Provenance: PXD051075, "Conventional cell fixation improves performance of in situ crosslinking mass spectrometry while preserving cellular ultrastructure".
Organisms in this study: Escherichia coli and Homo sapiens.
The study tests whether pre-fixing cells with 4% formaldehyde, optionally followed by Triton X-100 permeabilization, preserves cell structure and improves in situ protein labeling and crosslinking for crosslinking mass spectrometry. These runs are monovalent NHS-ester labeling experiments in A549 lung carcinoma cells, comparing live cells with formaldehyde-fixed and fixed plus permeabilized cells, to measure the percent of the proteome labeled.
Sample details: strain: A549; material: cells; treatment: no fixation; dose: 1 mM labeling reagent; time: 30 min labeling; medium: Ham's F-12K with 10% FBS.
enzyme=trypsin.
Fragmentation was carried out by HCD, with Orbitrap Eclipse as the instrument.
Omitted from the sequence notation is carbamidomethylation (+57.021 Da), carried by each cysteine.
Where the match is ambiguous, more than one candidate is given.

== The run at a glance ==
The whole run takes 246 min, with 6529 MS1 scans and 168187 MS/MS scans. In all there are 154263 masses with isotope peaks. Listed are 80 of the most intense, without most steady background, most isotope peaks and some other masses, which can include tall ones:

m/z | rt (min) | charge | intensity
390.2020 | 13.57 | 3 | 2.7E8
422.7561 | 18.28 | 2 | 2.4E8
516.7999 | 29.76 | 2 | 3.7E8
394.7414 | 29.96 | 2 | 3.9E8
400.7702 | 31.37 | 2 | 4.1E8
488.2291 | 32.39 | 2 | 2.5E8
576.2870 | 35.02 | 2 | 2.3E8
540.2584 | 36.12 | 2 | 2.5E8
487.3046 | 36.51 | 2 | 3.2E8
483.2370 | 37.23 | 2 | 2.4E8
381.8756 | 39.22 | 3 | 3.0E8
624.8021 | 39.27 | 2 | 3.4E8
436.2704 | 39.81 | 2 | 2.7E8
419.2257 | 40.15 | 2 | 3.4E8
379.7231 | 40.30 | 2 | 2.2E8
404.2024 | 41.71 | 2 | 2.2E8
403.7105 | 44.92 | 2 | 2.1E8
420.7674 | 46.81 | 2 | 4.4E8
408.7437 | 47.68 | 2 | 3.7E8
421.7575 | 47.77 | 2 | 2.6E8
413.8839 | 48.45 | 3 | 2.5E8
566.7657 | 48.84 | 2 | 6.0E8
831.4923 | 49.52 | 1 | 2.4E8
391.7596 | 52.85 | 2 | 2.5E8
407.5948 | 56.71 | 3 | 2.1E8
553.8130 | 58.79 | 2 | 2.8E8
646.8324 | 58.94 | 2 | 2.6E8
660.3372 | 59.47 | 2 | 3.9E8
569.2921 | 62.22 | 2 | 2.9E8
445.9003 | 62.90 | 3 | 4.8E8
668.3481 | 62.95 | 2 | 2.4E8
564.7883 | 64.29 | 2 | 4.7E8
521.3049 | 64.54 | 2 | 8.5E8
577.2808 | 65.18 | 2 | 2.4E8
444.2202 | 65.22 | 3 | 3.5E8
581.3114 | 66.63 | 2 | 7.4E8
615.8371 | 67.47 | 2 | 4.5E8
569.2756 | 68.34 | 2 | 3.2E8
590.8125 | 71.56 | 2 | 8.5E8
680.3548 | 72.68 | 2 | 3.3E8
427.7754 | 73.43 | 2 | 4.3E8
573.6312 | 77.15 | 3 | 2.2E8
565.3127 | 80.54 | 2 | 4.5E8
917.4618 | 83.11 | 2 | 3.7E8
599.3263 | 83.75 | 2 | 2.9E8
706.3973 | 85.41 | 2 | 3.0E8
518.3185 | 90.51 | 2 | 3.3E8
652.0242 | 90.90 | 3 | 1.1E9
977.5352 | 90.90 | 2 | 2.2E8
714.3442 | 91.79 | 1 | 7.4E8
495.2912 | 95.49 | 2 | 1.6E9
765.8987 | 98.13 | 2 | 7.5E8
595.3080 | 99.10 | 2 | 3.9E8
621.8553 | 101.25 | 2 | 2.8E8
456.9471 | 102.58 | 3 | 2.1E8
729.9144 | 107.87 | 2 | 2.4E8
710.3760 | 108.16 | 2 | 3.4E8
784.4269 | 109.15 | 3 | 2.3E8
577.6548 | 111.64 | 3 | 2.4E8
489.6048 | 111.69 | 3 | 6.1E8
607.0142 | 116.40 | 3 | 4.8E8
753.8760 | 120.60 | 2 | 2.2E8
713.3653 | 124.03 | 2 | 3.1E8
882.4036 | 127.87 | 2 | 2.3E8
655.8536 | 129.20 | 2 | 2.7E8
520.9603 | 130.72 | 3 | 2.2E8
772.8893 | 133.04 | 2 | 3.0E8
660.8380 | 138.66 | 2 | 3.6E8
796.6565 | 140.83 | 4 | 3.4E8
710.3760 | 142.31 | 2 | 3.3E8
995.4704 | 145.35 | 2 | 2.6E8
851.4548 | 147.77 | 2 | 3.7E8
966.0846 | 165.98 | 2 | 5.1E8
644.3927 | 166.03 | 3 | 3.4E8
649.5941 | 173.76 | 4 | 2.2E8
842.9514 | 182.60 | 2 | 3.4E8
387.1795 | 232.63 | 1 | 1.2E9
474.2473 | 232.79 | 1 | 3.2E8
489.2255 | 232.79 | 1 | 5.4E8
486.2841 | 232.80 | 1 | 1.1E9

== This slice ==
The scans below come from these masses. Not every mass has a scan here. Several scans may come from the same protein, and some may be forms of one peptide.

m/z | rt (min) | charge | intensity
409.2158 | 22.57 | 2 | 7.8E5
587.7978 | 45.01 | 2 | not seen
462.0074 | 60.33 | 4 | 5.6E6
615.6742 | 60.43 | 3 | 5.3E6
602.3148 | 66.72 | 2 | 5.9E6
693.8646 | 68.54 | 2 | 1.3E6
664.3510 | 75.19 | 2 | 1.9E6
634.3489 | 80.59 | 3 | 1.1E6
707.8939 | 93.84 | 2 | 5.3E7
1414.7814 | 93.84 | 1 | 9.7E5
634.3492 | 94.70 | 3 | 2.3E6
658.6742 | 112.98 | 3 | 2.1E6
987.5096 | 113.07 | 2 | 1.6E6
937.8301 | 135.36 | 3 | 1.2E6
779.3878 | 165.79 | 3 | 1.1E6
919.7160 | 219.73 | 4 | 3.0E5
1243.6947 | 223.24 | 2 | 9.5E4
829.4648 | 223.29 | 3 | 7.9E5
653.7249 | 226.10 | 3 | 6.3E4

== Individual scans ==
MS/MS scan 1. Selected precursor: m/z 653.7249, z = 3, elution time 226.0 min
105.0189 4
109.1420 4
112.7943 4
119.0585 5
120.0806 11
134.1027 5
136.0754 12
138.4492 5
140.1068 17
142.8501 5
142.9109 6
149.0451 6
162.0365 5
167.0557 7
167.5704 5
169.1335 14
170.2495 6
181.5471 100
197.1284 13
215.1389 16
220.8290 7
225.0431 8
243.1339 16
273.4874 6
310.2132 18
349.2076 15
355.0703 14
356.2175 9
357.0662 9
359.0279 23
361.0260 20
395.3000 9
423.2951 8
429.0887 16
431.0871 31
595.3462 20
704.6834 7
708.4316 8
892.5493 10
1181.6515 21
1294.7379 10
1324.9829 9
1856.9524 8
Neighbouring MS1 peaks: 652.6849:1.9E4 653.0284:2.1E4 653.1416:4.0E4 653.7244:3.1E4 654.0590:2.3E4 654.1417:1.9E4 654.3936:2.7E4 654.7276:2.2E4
Candidates, best first:
#1 ELLPVLISAMK(+56.03)IFVTTK - fairly confident, 90%
Source protein: Vinculin (VCL, P18206)
Annotated peaks: 1181.6515 = y10 | 595.3462 = y5 | 310.2132 = LPV internal | 243.1339 = b2 | 215.1389 = a2 | 349.2076 = y3 | 120.0806 = Imm-F | 1294.7379 = y11 | 892.5493 = y7 | 356.2175 = b3 | 423.2951 = LLPV internal | 708.4316 = y6

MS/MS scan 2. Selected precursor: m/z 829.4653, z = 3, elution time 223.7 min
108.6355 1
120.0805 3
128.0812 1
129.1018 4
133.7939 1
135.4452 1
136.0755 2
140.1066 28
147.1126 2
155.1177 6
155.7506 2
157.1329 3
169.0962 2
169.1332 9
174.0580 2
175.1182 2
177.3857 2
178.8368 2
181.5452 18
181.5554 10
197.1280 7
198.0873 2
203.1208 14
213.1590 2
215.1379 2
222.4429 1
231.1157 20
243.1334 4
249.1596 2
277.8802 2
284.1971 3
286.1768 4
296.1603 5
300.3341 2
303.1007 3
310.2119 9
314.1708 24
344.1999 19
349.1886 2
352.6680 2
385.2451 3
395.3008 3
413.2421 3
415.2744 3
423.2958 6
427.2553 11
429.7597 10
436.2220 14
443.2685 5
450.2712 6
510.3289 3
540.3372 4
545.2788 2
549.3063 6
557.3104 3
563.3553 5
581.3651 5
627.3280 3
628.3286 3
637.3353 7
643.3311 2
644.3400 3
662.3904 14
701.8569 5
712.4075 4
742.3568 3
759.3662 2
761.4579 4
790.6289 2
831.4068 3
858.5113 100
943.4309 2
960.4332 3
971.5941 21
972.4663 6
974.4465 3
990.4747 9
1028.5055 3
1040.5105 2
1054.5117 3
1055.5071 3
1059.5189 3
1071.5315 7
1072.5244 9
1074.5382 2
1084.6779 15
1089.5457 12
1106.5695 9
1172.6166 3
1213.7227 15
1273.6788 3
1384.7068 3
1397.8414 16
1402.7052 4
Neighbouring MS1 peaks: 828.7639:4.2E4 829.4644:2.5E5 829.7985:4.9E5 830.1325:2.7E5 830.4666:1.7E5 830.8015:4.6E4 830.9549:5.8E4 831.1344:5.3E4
Candidates, best first:
#1 VMLVNSMNTVK(+56.03)ELLPVLISAMK - fairly confident, 90%
Source protein: Vinculin (VCL, P18206)
Annotated peaks: 858.5113 = y8 | 314.1708 = K(+56.03)E internal | 971.5941 = y9 | 231.1157 = b2 | 344.1999 = b3 | 1397.8414 = y12 | 1213.7227 = y11 | 1084.6779 = y10 | 662.3904 = y6 | 203.1208 = a2 | 436.2220 = y4 | 1089.5457 = b10 | 427.2553 = K(+56.03)EL internal | 429.7597 = y8²⁺ | 1072.5244 = b10-NH3 | 990.4747 = b9 | 310.2119 = LPV internal | 169.1332 = PV-CO internal | 1071.5315 = b10-H2O | 197.1280 = PV internal | 637.3353 = b11²⁺ | 423.2958 = LLPV internal | 972.4663 = b9-H2O | 549.3063 = y5 | 443.2685 = b4 | 296.1603 = K(+56.03)E-H2O internal | 701.8569 = b12²⁺ | 581.3651 = PVLISA internal | 286.1768 = K(+56.03)E-CO internal | 1402.7052 = b12 | 129.1018 = y1-H2O | 243.1334 = EL internal | 540.3372 = K(+56.03)ELL internal | 761.4579 = y7 | 510.3289 = PVLIS internal | 385.2451 = TVK(+56.03) internal | 628.3286 = b11-H2O²⁺ | 557.3104 = b5 | 644.3400 = b6 | 284.1971 = VK(+56.03) internal | 413.2421 = VK(+56.03)E internal | 415.2744 = a4 | 1384.7068 = b12-H2O | 147.1126 = y1 | 349.1886 = y3 | 213.1590 = LV internal | 215.1379 = EL-CO internal

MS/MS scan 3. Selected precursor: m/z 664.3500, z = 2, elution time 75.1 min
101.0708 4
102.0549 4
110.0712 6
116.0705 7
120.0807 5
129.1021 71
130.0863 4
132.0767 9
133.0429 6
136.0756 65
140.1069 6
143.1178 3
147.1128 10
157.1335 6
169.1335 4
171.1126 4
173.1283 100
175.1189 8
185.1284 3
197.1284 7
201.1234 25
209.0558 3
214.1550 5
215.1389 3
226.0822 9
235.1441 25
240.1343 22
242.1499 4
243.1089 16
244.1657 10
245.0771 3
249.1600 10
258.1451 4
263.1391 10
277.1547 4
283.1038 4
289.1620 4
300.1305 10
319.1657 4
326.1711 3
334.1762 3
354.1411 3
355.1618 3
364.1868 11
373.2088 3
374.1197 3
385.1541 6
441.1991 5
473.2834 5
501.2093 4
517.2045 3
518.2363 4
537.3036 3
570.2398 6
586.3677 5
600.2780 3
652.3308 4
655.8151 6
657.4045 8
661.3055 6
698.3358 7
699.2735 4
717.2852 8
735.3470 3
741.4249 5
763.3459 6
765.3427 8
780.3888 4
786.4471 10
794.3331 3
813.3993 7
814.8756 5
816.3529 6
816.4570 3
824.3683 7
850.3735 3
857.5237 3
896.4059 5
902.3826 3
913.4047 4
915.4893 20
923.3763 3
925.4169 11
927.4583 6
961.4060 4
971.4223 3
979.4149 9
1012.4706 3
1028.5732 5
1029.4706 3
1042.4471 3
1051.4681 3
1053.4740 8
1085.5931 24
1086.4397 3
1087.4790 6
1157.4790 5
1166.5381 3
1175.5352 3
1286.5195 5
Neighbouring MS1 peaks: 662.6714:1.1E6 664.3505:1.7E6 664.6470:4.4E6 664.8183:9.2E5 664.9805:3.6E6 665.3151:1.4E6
Candidates, best first:
#1 NQGIEEALK(+56.03)NR - fairly confident, 90%
Source protein: Vinculin (VCL, P18206)
Annotated peaks: 1085.5931 = y9 | 915.4893 = y7 | 243.1089 = b2 | 786.4471 = y6 | 300.1305 = b3 | 226.0822 = b2-NH3 | 657.4045 = y5 | 175.1189 = y1 | 586.3677 = y4 | 473.2834 = y3 | 1028.5732 = y8 | 283.1038 = b3-NH3 | 102.0549 = Imm-E | 289.1620 = y2 | 101.0708 = Imm-Q

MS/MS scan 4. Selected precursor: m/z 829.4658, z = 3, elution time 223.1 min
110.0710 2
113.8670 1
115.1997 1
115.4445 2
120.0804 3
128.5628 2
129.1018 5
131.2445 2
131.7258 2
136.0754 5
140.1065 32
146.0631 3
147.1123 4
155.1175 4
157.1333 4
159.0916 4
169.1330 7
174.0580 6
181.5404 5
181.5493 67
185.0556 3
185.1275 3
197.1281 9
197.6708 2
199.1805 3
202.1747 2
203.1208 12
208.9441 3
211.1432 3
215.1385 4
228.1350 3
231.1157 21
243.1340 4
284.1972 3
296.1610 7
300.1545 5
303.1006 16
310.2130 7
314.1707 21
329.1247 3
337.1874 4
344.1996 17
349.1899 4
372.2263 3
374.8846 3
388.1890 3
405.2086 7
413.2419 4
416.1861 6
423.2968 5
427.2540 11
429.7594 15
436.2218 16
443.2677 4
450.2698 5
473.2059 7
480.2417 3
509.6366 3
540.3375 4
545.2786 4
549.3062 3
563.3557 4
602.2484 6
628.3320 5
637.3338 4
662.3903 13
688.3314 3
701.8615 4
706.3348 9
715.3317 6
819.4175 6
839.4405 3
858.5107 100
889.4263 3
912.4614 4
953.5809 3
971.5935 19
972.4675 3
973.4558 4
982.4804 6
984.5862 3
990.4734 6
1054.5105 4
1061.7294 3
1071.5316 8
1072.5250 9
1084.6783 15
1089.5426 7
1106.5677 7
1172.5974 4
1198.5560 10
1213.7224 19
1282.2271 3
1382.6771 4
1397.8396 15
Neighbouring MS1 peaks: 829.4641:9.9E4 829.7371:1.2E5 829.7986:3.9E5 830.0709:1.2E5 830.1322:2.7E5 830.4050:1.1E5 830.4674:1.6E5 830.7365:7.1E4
The same precursor as scan 2. The peaks in common include scan 2's y5, y6, y8, y8²⁺, y9, y10, y11 and y12.
Candidates, best first:
#1 VMLVNSMNTVK(+56.03)ELLPVLISAMK - fairly confident, 90%
Source protein: Vinculin (VCL, P18206)
Annotated peaks: 858.5107 = y8 | 231.1157 = b2 | 314.1707 = K(+56.03)E internal | 1213.7224 = y11 | 971.5935 = y9 | 344.1996 = b3 | 436.2218 = y4 | 429.7594 = y8²⁺ | 1397.8396 = y12 | 1084.6783 = y10 | 662.3903 = y6 | 203.1208 = a2 | 427.2540 = K(+56.03)EL internal | 197.1281 = PV internal | 1072.5250 = b10-NH3 | 1071.5316 = b10-H2O | 296.1610 = K(+56.03)E-H2O internal | 169.1330 = PV-CO internal | 1089.5426 = b10 | 310.2130 = LPV internal | 990.4734 = b9 | 423.2968 = LLPV internal | 628.3320 = b11-H2O²⁺ | 129.1018 = y1-H2O | 973.4558 = b9-NH3 | 243.1340 = EL internal | 443.2677 = b4 | 349.1899 = y3 | 637.3338 = b11²⁺ | 413.2419 = VK(+56.03)E internal | 701.8615 = b12²⁺ | 540.3375 = K(+56.03)ELL internal | 215.1385 = EL-CO internal | 147.1123 = y1 | 889.4263 = b8 | 953.5809 = y9-H2O | 549.3062 = y5 | 972.4675 = b9-H2O | 211.1432 = LP internal | 284.1972 = VK(+56.03) internal | 372.2263 = y7-H2O²⁺

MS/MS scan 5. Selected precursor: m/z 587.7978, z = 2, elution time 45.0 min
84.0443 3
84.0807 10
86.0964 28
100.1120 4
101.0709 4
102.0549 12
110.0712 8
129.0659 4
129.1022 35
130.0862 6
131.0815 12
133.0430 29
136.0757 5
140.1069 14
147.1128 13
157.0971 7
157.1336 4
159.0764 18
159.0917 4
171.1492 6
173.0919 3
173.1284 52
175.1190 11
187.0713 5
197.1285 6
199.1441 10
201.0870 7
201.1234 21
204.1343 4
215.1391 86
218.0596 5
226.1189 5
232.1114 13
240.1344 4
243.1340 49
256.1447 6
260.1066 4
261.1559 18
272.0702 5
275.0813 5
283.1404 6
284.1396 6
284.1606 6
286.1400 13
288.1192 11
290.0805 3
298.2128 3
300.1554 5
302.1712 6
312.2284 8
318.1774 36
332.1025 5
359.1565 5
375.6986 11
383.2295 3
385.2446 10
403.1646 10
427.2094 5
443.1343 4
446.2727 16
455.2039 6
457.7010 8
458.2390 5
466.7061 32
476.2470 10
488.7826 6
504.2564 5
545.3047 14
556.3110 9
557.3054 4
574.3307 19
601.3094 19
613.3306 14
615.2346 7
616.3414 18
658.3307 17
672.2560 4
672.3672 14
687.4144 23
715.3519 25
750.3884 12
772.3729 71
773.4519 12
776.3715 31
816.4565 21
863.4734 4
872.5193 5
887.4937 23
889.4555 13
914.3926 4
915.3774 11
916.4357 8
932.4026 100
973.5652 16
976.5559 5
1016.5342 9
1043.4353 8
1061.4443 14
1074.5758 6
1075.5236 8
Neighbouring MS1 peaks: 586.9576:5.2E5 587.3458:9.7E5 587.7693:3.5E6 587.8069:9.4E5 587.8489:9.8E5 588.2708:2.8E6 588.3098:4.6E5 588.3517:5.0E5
Candidates, best first:
#1 VGELCAGK(+56.03)ER - tentative, 40%
#2 something else - tentative, 60%
Source protein: Vinculin (VCL, P18206), if the peptide is right
Annotated peaks: 129.1022 = a2 | 776.3715 = y6 | 133.0430 = Imm-C(cam) | 86.0964 = Imm-L/I | 616.3414 = y5 | 545.3047 = y4 | 286.1400 = b3 | 889.4555 = y7 | 102.0549 = Imm-E | 175.1190 = y1 | 1075.5236 = y9 | 157.0971 = b2 | 84.0443 = Imm-E-H2O

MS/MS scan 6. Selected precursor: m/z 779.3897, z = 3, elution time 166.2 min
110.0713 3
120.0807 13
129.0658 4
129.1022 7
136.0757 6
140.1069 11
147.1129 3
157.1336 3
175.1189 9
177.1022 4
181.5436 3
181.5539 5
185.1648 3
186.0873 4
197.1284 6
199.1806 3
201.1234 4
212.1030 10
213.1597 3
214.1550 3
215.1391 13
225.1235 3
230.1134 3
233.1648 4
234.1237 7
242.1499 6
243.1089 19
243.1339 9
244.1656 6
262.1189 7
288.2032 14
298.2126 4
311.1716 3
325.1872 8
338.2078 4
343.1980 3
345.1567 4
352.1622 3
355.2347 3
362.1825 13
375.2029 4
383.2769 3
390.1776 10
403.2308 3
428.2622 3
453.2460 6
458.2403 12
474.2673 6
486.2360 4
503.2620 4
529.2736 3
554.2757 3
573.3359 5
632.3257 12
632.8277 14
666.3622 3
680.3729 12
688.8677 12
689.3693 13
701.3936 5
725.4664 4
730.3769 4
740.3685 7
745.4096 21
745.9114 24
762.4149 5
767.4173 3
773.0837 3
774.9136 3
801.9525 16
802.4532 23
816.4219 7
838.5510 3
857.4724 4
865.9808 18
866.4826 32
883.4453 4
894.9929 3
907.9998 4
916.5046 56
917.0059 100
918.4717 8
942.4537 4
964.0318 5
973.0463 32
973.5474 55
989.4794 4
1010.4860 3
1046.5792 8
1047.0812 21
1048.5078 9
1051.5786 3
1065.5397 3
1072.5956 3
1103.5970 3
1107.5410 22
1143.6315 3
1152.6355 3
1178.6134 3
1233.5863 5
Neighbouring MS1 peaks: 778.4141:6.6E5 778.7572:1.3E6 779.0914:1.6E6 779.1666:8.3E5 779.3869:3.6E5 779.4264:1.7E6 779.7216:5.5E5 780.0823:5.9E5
Candidates, best first:
#1 EILGTCK(+56.03)MLGQMTDQVADLR at M+1 - tentative, 40%
#2 something else - tentative, 60%
Source protein: Vinculin (VCL, P18206), if the peptide is right
Annotated peaks: 288.2032 = y2 | 215.1391 = a2 | 175.1189 = y1 | 243.1339 = b2 | 1048.5078 = y9 | 816.4219 = y7 | 474.2673 = y4 | 1233.5863 = y11 | 573.3359 = y5 | 701.3936 = y6 | 989.4794 = b8 | 486.2360 = b8-H2O²⁺ | 338.2078 = b3-H2O | 403.2308 = y3 | 225.1235 = b2-H2O

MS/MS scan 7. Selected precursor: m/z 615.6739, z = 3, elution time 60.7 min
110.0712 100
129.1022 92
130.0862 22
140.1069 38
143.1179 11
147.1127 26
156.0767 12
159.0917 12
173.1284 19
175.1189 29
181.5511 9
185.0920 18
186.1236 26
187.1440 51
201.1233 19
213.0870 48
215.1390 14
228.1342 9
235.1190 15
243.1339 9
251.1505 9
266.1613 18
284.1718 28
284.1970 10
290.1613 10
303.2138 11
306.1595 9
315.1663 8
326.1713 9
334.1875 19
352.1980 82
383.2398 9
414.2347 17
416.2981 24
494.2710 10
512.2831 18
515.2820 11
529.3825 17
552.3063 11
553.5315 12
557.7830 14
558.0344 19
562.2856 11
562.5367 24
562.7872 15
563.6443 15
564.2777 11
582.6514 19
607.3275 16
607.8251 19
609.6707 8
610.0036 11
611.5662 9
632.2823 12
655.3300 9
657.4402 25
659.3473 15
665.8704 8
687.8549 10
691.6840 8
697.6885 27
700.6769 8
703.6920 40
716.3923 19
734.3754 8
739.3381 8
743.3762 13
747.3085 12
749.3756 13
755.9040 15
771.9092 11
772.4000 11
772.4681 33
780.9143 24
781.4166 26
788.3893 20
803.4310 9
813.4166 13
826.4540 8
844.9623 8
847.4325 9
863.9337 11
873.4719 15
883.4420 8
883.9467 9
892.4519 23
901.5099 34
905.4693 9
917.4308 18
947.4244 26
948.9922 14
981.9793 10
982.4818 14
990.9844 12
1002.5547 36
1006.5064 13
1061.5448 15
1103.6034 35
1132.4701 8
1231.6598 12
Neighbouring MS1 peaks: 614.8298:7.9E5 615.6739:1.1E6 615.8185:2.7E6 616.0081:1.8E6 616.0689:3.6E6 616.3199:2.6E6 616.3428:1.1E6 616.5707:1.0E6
Candidates, best first:
#1 VGKETVQTTEDQILKR - confident, 99%
Source protein: Vinculin (VCL, P18206)
Annotated peaks: 129.1022 = a2 | 1002.5547 = y8 | 1103.6034 = y9 | 901.5099 = y7 | 772.4681 = y6 | 175.1189 = y1 | 781.4166 = y13²⁺ iso1 | 657.4402 = y5 | 780.9143 = y13²⁺ | 416.2981 = y3 | 716.3923 = y12²⁺ | 607.8251 = y10-NH3²⁺ | 582.6514 = y15³⁺ | 529.3825 = y4 | 414.2347 = b4 | 607.3275 = y10-H2O²⁺ | 873.4719 = y15²⁺ | 563.6443 = y14³⁺ | 1231.6598 = y10 | 552.3063 = y9²⁺ | 303.2138 = y2 | 771.9092 = b14²⁺ | 515.2820 = b5 | 772.4000 = y13-NH3²⁺ | 610.0036 = p-NH3³⁺ | 665.8704 = y11²⁺ | 315.1663 = GKE internal | 609.6707 = p-H2O³⁺ | 844.9623 = y14²⁺

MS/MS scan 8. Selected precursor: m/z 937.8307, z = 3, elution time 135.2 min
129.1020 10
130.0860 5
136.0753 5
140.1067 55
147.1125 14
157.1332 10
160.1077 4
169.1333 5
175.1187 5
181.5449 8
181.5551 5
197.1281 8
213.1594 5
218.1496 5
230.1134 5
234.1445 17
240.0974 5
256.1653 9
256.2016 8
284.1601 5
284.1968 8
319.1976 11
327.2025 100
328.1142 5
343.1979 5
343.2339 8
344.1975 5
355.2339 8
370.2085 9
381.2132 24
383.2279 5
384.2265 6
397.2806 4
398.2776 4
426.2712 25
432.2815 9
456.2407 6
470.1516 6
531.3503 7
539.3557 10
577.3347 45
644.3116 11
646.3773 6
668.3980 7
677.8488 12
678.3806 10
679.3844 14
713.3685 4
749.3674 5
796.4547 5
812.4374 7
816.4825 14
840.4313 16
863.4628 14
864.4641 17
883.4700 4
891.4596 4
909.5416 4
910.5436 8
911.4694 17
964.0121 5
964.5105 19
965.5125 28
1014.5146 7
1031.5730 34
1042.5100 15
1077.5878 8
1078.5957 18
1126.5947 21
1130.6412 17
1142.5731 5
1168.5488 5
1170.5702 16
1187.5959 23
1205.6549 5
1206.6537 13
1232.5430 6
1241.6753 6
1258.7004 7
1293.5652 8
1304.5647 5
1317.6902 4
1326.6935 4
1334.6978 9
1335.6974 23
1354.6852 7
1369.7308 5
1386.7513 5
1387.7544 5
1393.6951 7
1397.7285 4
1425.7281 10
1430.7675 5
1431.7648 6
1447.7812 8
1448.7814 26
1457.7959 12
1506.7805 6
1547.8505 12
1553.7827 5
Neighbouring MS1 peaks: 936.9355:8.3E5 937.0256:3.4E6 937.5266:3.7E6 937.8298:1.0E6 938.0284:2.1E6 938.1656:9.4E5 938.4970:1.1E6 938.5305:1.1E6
Candidates, best first:
#1 ARGQGSSPVAMQK(+56.03)AQQVSQGLDVLTAK - fairly confident, 90%
Source protein: Vinculin (VCL, P18206)
Annotated peaks: 1031.5730 = y10 | 911.4694 = b10 | 1130.6412 = y11 | 840.4313 = b9 | 1170.5702 = b12 | 1042.5100 = b11 | 816.4825 = y8 | 147.1125 = y1 | 677.8488 = b13²⁺ | 1457.7959 = y14 | 644.3116 = b7 | 319.1976 = y3 | 129.1020 = y1-H2O | 1425.7281 = b14 | 432.2815 = y4 | 1014.5146 = a11 | 1258.7004 = y12 | 812.4374 = a9 | 1354.6852 = b13 | 531.3503 = y5 | 1241.6753 = y12-NH3 | 384.2265 = QK(+56.03)A internal | 646.3773 = y6 | 456.2407 = b10²⁺ | 284.1601 = SPV internal | 1553.7827 = b15 | 1387.7544 = y13 iso1 | 130.0860 = y1-NH3 | 1142.5731 = a12 | 1369.7308 = y13-NH3 | 1386.7513 = y13 | 218.1496 = y2 | 883.4700 = a10 | 1326.6935 = a13 | 1397.7285 = a14 | 713.3685 = b14²⁺

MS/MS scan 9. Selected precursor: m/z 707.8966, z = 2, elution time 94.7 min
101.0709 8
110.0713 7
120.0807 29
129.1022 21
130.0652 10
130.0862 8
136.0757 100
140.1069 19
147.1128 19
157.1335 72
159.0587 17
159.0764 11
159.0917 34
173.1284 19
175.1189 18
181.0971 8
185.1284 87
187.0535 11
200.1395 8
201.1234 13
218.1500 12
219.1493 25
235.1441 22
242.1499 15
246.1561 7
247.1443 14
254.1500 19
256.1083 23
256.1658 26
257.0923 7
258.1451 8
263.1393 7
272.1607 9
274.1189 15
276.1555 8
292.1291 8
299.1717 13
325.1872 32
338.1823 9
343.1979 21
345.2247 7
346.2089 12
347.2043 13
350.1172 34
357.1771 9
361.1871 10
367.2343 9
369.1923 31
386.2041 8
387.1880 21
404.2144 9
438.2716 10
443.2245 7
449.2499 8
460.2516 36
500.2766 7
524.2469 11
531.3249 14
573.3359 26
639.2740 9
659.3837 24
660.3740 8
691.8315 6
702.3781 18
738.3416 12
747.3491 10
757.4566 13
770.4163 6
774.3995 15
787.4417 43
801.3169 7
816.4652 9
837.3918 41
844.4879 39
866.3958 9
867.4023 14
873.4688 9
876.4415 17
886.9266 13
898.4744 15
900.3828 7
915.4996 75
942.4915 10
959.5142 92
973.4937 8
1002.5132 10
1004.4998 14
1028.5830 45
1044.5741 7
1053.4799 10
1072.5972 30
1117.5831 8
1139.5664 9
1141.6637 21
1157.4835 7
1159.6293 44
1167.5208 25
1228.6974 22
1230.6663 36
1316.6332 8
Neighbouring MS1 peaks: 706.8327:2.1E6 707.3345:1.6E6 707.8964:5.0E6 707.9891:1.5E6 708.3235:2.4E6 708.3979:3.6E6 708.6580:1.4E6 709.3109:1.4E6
Candidates, best first:
#1 ALASIDSK(+56.03)LNQAK - fairly confident, 90%
Source protein: Vinculin (VCL, P18206)
Annotated peaks: 959.5142 = y8 | 185.1284 = b2 | 157.1335 = a2 | 1159.6293 = y10 | 844.4879 = y7 | 460.2516 = y4 | 1230.6663 = y11 | 325.1872 = b4-H2O | 1072.5972 = y9 | 256.1658 = b3 | 573.3359 = y5 | 387.1880 = DSK(+56.03) internal | 129.1022 = y1-H2O | 343.1979 = b4 | 254.1500 = LAS-H2O internal | 147.1128 = y1 | 201.1234 = y2-NH3 | 757.4566 = y6 | 218.1500 = y2 | 346.2089 = y3 | 942.4915 = y8-NH3 | 438.2716 = b5-H2O | 272.1607 = LAS internal | 130.0862 = y1-NH3 | 200.1395 = y2-H2O | 101.0709 = Imm-Q | 443.2245 = y4-NH3

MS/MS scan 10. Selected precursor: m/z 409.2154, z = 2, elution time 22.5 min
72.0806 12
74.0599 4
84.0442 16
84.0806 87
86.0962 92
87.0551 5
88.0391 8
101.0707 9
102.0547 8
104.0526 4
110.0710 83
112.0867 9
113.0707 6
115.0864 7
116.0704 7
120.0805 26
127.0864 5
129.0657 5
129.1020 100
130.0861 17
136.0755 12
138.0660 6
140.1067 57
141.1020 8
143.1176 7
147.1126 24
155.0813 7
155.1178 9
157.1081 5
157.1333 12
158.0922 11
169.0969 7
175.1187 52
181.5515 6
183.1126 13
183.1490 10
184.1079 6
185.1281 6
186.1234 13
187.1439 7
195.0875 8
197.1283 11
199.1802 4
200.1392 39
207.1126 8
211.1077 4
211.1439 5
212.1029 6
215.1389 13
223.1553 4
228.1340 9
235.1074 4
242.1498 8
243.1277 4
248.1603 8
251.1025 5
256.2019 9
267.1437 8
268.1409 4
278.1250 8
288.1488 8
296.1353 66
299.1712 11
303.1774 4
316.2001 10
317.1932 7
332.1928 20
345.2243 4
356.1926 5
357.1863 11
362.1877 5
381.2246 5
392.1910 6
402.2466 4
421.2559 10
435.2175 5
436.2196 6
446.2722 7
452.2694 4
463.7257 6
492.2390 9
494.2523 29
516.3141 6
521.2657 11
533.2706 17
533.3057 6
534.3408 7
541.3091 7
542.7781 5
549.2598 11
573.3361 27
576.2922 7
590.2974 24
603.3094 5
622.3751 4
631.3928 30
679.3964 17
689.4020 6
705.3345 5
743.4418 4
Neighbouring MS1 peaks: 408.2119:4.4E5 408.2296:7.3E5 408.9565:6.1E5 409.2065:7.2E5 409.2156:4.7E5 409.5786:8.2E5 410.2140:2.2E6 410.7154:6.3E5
Candidates, best first:
#1 NLGPGMTK - confident, 98%
Source protein: Vinculin (VCL, P18206)
Annotated peaks: 129.1020 = y1-H2O | 86.0962 = Imm-L/I | 84.0806 = Imm-K-NH3 | 200.1392 = a2 | 590.2974 = y6 | 147.1126 = y1 | 130.0861 = y1-NH3 | 533.2706 = y5 | 228.1340 = b2 | 248.1603 = y2 | 267.1437 = y5²⁺ | 436.2196 = y4 | 87.0551 = a1 | 211.1077 = b2-NH3 | 74.0599 = Imm-T | 104.0526 = Imm-M

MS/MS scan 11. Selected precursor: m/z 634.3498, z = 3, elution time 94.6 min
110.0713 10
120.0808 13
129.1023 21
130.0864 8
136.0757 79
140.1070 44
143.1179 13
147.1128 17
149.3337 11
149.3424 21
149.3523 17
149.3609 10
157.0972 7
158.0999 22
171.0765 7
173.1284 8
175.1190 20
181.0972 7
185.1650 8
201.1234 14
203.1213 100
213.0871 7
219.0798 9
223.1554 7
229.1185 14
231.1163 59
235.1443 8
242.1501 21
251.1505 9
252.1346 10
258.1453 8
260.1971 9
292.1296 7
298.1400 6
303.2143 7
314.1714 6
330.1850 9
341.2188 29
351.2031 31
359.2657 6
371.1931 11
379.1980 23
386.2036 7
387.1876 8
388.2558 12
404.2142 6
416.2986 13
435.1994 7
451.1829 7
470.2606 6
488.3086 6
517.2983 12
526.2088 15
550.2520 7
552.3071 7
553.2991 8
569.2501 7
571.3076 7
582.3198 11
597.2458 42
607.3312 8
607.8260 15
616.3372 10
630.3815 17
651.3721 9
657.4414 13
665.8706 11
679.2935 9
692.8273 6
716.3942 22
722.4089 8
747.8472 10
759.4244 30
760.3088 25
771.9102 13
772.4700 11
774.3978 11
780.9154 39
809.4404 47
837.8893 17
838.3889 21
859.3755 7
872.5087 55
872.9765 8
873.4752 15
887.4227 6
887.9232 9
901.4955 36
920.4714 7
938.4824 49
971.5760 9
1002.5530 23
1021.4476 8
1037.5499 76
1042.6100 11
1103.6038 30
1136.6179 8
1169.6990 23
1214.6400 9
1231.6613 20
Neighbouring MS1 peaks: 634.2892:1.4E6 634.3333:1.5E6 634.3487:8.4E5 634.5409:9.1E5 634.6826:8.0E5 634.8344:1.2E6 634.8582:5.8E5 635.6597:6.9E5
Relative to scan 7, the neutral mass is about 56.03 Da heavier. Recurring here: that scan's y6, y8, y9, y9²⁺, y10, y11²⁺, y12²⁺ and y13²⁺. Shifted by that mass, divided by the ion's charge: scan 7's b4 to 470.2606, b5 to 571.3076, y14²⁺ to 872.9765, y14³⁺ to 582.3198.
Candidates, best first:
#1 VGK(+56.03)ETVQTTEDQILKR - fairly confident, 90%
Source protein: Vinculin (VCL, P18206)
Annotated peaks: 780.9154 = y13²⁺ | 1103.6038 = y9 | 341.2188 = b3 | 1002.5530 = y8 | 716.3942 = y12²⁺ | 129.1023 = a2 | 175.1190 = y1 | 1231.6613 = y10 | 873.4752 = y14²⁺ iso1 | 607.8260 = y10-NH3²⁺ | 657.4414 = y5 | 416.2986 = y3 | 771.9102 = y13-H2O²⁺ | 772.4700 = y6 | 371.1931 = GK(+56.03)E internal | 665.8706 = y11²⁺ | 582.3198 = y14³⁺ | 616.3372 = y10²⁺ | 1214.6400 = y10-NH3 | 607.3312 = y10-H2O²⁺ | 872.9765 = y14²⁺ | 553.2991 = b5-H2O | 552.3071 = y9²⁺ | 571.3076 = b5 | 157.0972 = b2 | 303.2143 = y2 | 470.2606 = b4

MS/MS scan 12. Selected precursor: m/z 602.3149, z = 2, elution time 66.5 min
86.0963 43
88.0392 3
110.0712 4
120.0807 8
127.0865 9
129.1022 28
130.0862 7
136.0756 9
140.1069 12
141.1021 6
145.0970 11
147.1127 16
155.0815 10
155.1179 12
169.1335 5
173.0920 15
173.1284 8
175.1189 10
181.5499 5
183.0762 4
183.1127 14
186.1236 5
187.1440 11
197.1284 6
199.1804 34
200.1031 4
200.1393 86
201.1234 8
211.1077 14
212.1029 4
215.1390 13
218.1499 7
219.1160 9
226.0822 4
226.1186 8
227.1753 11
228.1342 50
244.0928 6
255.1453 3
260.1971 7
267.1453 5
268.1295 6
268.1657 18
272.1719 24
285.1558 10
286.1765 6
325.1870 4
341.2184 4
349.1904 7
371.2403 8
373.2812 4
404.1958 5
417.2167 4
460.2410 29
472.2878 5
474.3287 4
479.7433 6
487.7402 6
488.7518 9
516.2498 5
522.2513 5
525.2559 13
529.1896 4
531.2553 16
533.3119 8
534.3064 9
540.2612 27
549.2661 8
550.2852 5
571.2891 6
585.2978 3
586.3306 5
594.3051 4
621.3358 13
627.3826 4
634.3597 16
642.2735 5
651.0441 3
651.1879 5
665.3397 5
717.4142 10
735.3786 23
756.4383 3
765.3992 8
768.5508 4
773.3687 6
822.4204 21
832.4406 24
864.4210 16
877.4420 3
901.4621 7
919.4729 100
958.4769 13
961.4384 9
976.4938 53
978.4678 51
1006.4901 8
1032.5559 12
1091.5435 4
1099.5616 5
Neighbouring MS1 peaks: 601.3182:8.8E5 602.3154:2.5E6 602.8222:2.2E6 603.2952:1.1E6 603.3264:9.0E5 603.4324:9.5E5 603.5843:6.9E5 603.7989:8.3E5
Against scan 10, the neutral mass is about 386.20 Da heavier. Recurring here: that scan's b2 and y1. Shifted by that mass, divided by the ion's charge: scan 10's y2 to 634.3597 (y5 here), y4 to 822.4204 (y7 here), y5 to 919.4729 (y8 here), y5²⁺ to 460.2410 (y8²⁺ here), y6 to 976.4938 (y9 here).
Candidates, best first:
#1 NLGPGMTK(+56.03)MAK - fairly confident, 90%
Source protein: Vinculin (VCL, P18206)
Annotated peaks: 919.4729 = y8 | 200.1393 = a2 | 976.4938 = y9 | 228.1342 = b2 | 86.0963 = Imm-L/I | 460.2410 = y8²⁺ | 129.1022 = y1-H2O | 822.4204 = y7 | 268.1657 = LGP internal | 147.1127 = y1 | 634.3597 = y5 | 211.1077 = b2-NH3 | 958.4769 = y9-H2O | 155.0815 = GP internal | 285.1558 = b3 | 488.7518 = y9²⁺ | 127.0865 = GP-CO internal | 201.1234 = y2-NH3 | 533.3119 = y4 | 765.3992 = y6 | 130.0862 = y1-NH3 | 218.1499 = y2 | 901.4621 = y8-H2O | 349.1904 = y3 | 479.7433 = y9-H2O²⁺ | 268.1295 = b3-NH3 | 571.2891 = PGMTK(+56.03) internal | 286.1765 = TK(+56.03) internal | 267.1453 = b3-H2O | 212.1029 = GPG internal | 417.2167 = MTK(+56.03) internal | 325.1870 = LGPG internal

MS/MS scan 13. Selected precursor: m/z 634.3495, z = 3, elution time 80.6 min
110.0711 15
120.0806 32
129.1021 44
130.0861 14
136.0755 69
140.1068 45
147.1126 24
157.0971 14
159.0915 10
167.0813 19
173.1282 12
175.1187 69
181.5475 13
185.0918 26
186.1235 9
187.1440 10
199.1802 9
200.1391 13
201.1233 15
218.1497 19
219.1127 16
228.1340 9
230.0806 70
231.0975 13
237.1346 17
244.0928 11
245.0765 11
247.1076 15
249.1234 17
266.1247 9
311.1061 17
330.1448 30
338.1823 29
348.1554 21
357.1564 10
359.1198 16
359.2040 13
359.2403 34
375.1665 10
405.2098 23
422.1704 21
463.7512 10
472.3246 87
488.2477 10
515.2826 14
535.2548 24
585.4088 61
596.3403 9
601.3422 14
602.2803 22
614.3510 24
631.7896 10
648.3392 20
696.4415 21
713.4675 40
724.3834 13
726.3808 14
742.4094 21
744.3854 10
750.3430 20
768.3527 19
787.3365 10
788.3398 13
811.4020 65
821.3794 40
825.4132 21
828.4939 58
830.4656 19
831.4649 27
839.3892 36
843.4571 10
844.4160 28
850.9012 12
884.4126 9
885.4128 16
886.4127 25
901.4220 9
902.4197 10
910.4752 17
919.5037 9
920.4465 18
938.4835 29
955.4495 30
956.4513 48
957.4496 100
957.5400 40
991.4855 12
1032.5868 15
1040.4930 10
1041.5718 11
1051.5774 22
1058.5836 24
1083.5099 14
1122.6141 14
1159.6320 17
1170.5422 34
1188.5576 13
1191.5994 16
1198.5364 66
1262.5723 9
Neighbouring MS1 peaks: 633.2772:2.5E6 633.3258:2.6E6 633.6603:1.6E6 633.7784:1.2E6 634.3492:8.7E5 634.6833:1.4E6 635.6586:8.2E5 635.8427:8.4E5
Against scan 7, this peptide measures about 56.03 Da heavier. The peaks in common include that scan's b5 and y1. Moved by the same mass: scan 7's y2 to 359.2403, y3 to 472.3246, y4 to 585.4088, y5 to 713.4675, y6 to 828.4939.
Candidates, best first:
#1 VGKETVQTTEDQILK(+56.03)R - fairly confident, 90%
Source protein: Vinculin (VCL, P18206)
Annotated peaks: 472.3246 = y3 | 175.1187 = y1 | 585.4088 = y4 | 828.4939 = y6 | 129.1021 = a2 | 713.4675 = y5 | 957.5400 = y7 | 359.2403 = y2 | 1058.5836 = y8 | 614.3510 = b6 | 742.4094 = b7 | 696.4415 = y5-NH3 | 1159.6320 = y9 | 157.0971 = b2 | 515.2826 = b5 | 843.4571 = b8 | 463.7512 = b9-H2O²⁺ | 596.3403 = b6-H2O

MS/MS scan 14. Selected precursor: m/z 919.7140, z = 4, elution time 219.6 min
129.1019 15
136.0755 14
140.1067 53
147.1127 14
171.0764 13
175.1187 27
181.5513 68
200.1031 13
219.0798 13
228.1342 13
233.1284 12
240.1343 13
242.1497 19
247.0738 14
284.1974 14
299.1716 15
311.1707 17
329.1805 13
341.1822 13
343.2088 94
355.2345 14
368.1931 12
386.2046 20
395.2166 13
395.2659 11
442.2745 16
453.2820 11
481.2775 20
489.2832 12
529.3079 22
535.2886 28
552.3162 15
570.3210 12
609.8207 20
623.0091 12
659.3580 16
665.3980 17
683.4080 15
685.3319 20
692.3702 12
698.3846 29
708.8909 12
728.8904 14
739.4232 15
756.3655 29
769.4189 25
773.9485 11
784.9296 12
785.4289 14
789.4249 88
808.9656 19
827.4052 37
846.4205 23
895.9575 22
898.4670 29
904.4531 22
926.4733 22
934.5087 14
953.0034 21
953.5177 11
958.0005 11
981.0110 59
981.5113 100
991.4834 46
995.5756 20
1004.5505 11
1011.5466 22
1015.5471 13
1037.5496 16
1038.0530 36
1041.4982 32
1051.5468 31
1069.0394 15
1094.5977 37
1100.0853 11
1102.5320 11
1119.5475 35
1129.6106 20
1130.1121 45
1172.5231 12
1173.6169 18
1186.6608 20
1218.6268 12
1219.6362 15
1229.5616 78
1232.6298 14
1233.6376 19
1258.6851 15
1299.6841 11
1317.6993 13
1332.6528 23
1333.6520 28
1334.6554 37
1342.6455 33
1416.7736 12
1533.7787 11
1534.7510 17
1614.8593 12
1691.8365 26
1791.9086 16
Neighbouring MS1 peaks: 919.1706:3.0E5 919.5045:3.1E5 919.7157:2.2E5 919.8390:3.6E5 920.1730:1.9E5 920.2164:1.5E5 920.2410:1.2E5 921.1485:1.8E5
Candidates, best first:
#1 DMPPAFIKVENACTKLVQAAQMLQSDPYSVPAR - fairly confident, 90%
Source protein: Vinculin (VCL, P18206)
Annotated peaks: 981.5113 = b9-H2O | 343.2088 = y3 | 789.4249 = y7 | 991.4834 = y9 | 1334.6554 = b24-NH3²⁺ | 1119.5475 = y10 | 1051.5468 = y19²⁺ | 175.1187 = y1 | 904.4531 = y8 | 529.3079 = y5 | 386.2046 = y7-H2O²⁺ | 1233.6376 = y11 iso1 | 311.1707 = LQS-H2O internal | 442.2745 = y4 | 247.0738 = b2 | 1232.6298 = y11 | 136.0755 = Imm-Y | 395.2166 = y7²⁺ | 329.1805 = LQS internal | 219.0798 = a2 | 692.3702 = y6 | 1102.5320 = y10-NH3 | 958.0005 = b17²⁺
Apparently also in the isolation window: GALGSIALLGLVGTTVCSAFQHLGWVK (3+), giving 147.1127 = y1 | 242.1497 = b3 | 299.1716 = b4 | 489.2832 = y4 | 570.3210 = b7 | 683.4080 = b8 | 739.4232 = y6 | 1332.6528 = y11

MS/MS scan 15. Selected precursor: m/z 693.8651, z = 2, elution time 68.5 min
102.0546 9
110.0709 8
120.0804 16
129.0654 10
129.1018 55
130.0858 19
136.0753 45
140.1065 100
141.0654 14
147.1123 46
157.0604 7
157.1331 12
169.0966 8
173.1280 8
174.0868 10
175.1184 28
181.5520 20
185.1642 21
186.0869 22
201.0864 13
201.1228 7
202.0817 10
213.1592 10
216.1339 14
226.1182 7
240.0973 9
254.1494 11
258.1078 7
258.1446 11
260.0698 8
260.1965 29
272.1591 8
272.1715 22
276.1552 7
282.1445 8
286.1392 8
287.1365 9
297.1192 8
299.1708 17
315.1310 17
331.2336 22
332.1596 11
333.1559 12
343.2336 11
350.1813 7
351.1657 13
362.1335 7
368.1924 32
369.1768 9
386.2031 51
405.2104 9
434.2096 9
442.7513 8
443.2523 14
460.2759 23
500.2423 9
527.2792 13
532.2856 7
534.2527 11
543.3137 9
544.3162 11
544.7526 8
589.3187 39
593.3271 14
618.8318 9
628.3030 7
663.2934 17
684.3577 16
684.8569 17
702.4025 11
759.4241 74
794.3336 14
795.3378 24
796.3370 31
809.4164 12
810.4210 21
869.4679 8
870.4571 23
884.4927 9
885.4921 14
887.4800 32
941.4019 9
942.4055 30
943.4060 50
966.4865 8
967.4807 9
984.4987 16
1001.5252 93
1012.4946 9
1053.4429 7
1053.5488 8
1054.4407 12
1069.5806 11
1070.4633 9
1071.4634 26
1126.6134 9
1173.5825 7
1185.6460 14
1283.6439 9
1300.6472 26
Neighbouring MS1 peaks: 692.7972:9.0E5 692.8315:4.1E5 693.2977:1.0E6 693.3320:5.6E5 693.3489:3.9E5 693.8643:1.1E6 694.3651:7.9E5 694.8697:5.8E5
Candidates, best first:
#1 NSK(+56.03)NQGIEEALK - fairly confident, 90%
Source protein: Vinculin (VCL, P18206)
Annotated peaks: 1001.5252 = y9 | 759.4241 = y7 | 129.1018 = y1-H2O | 386.2031 = b3 | 147.1123 = y1 | 589.3187 = y5 | 368.1924 = b3-H2O | 887.4800 = y8 | 260.1965 = y2 | 460.2759 = y4 | 870.4571 = y8-NH3 | 331.2336 = y3 | 130.0858 = y1-NH3 | 299.1708 = QGI internal | 684.8569 = p-H2O²⁺ | 984.4987 = y9-NH3 | 443.2523 = y4-NH3 | 593.3271 = y10²⁺ | 1185.6460 = y10 | 702.4025 = y6 | 174.0868 = a2 | 202.0817 = b2 | 102.0546 = Imm-E | 500.2423 = b4 | 369.1768 = b3-NH3 | 869.4679 = y8-H2O | 628.3030 = b5

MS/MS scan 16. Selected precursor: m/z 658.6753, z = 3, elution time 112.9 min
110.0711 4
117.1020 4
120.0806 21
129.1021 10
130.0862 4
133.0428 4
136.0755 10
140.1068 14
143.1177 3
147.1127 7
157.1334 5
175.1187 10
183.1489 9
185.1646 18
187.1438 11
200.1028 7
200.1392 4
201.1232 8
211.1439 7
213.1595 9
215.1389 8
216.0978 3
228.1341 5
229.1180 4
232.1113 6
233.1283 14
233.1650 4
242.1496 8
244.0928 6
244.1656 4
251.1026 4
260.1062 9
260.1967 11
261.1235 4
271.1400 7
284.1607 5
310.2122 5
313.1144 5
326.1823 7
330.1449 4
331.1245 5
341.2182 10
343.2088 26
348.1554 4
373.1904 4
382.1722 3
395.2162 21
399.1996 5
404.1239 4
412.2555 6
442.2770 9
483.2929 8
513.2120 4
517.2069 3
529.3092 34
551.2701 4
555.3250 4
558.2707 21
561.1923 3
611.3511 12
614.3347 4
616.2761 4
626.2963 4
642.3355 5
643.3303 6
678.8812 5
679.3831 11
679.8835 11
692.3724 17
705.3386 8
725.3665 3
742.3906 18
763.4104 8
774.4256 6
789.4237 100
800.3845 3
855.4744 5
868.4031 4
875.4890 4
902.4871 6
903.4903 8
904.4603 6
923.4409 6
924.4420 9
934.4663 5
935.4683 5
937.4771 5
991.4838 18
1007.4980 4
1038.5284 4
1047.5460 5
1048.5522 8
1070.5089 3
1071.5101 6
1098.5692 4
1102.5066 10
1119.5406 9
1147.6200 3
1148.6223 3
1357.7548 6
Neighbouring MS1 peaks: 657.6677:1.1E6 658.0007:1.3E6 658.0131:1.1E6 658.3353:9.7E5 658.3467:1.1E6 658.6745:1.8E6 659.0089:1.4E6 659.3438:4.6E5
Compared with scan 14, the neutral mass is about 1701.82 Da lighter. Shared peaks include that scan's y4, y5, y6, y7, y7²⁺, y8, y9 and y10.
Candidates, best first:
#1 LVQAAQMLQSDPYSVPAR - confident, 99%
Source protein: Vinculin (VCL, P18206)
Annotated peaks: 789.4237 = y7 | 529.3092 = y5 | 343.2088 = y3 | 395.2162 = y7²⁺ | 991.4838 = y9 | 742.3906 = b7 | 185.1646 = a2 | 692.3724 = y6 | 233.1283 = PY-CO internal | 611.3511 = b6 | 175.1187 = y1 | 341.2182 = b3 | 1102.5066 = y10-NH3 | 136.0755 = Imm-Y | 260.1062 = QM internal | 442.2770 = y4 | 213.1595 = b2 | 1119.5406 = y10 | 483.2929 = b5 | 242.1496 = LQ internal | 200.1028 = QA internal | 326.1823 = y3-NH3 | 271.1400 = QAA internal | 904.4603 = y8 | 412.2555 = b4 | 232.1113 = QM-CO internal | 228.1341 = VQ internal | 284.1607 = SVP internal | 855.4744 = b8 | 331.1245 = QSD internal | 313.1144 = QSD-H2O internal | 399.1996 = QAAQ internal | 251.1026 = YS internal | 261.1235 = PY internal | 348.1554 = PYS internal | 330.1449 = PYS-H2O internal | 551.2701 = y10-H2O²⁺ | 200.1392 = VQ-CO internal | 373.1904 = QML internal | 216.0978 = QS internal | 725.3665 = b7-NH3
Apparently also in the isolation window: RPPSGFFLFCSEFRPK (3+), giving 147.1127 = y1 | 244.1656 = y2 | 642.3355 = b6 | 763.4104 = y6 | 902.4871 = b8 | 923.4409 = y7 | 1070.5089 = y8

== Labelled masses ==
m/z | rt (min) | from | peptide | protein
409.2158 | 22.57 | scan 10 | NLGPGMTK | VCL
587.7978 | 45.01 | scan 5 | VGELCAGK(+56.03)ER (only a guess) | VCL, if the peptide is right
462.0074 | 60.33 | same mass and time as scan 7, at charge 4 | VGKETVQTTEDQILKR | VCL
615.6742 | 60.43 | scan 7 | VGKETVQTTEDQILKR | VCL
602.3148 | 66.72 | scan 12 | NLGPGMTK(+56.03)MAK | VCL
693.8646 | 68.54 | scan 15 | NSK(+56.03)NQGIEEALK | VCL
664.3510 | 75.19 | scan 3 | NQGIEEALK(+56.03)NR | VCL
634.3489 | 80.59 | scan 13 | VGKETVQTTEDQILK(+56.03)R | VCL
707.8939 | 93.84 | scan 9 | ALASIDSK(+56.03)LNQAK | VCL
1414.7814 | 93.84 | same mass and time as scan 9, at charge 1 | ALASIDSK(+56.03)LNQAK | VCL
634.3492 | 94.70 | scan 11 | VGK(+56.03)ETVQTTEDQILKR | VCL
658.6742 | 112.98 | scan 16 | LVQAAQMLQSDPYSVPAR | VCL
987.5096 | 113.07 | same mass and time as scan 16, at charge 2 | LVQAAQMLQSDPYSVPAR | VCL
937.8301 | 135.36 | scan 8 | ARGQGSSPVAMQK(+56.03)AQQVSQGLDVLTAK | VCL
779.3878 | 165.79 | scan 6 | EILGTCK(+56.03)MLGQMTDQVADLR at M+1 (only a guess) | VCL, if the peptide is right
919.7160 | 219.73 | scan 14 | DMPPAFIKVENACTKLVQAAQMLQSDPYSVPAR | VCL
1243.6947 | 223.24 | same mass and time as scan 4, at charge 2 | VMLVNSMNTVK(+56.03)ELLPVLISAMK | VCL
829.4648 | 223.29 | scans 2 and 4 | VMLVNSMNTVK(+56.03)ELLPVLISAMK | VCL
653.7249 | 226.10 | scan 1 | ELLPVLISAMK(+56.03)IFVTTK | VCL

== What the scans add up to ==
- Scans 1, 2, 3, 4, 7, 8, 9, 10, 11, 12, 13, 14, 15 and 16: 11 peptides of Vinculin (VCL, P18206). These scans cover residues 57-105, 163-173, 189-230, 269-281 and 340-366 of its 1134 residues. Scans 5 and 6 may belong here too.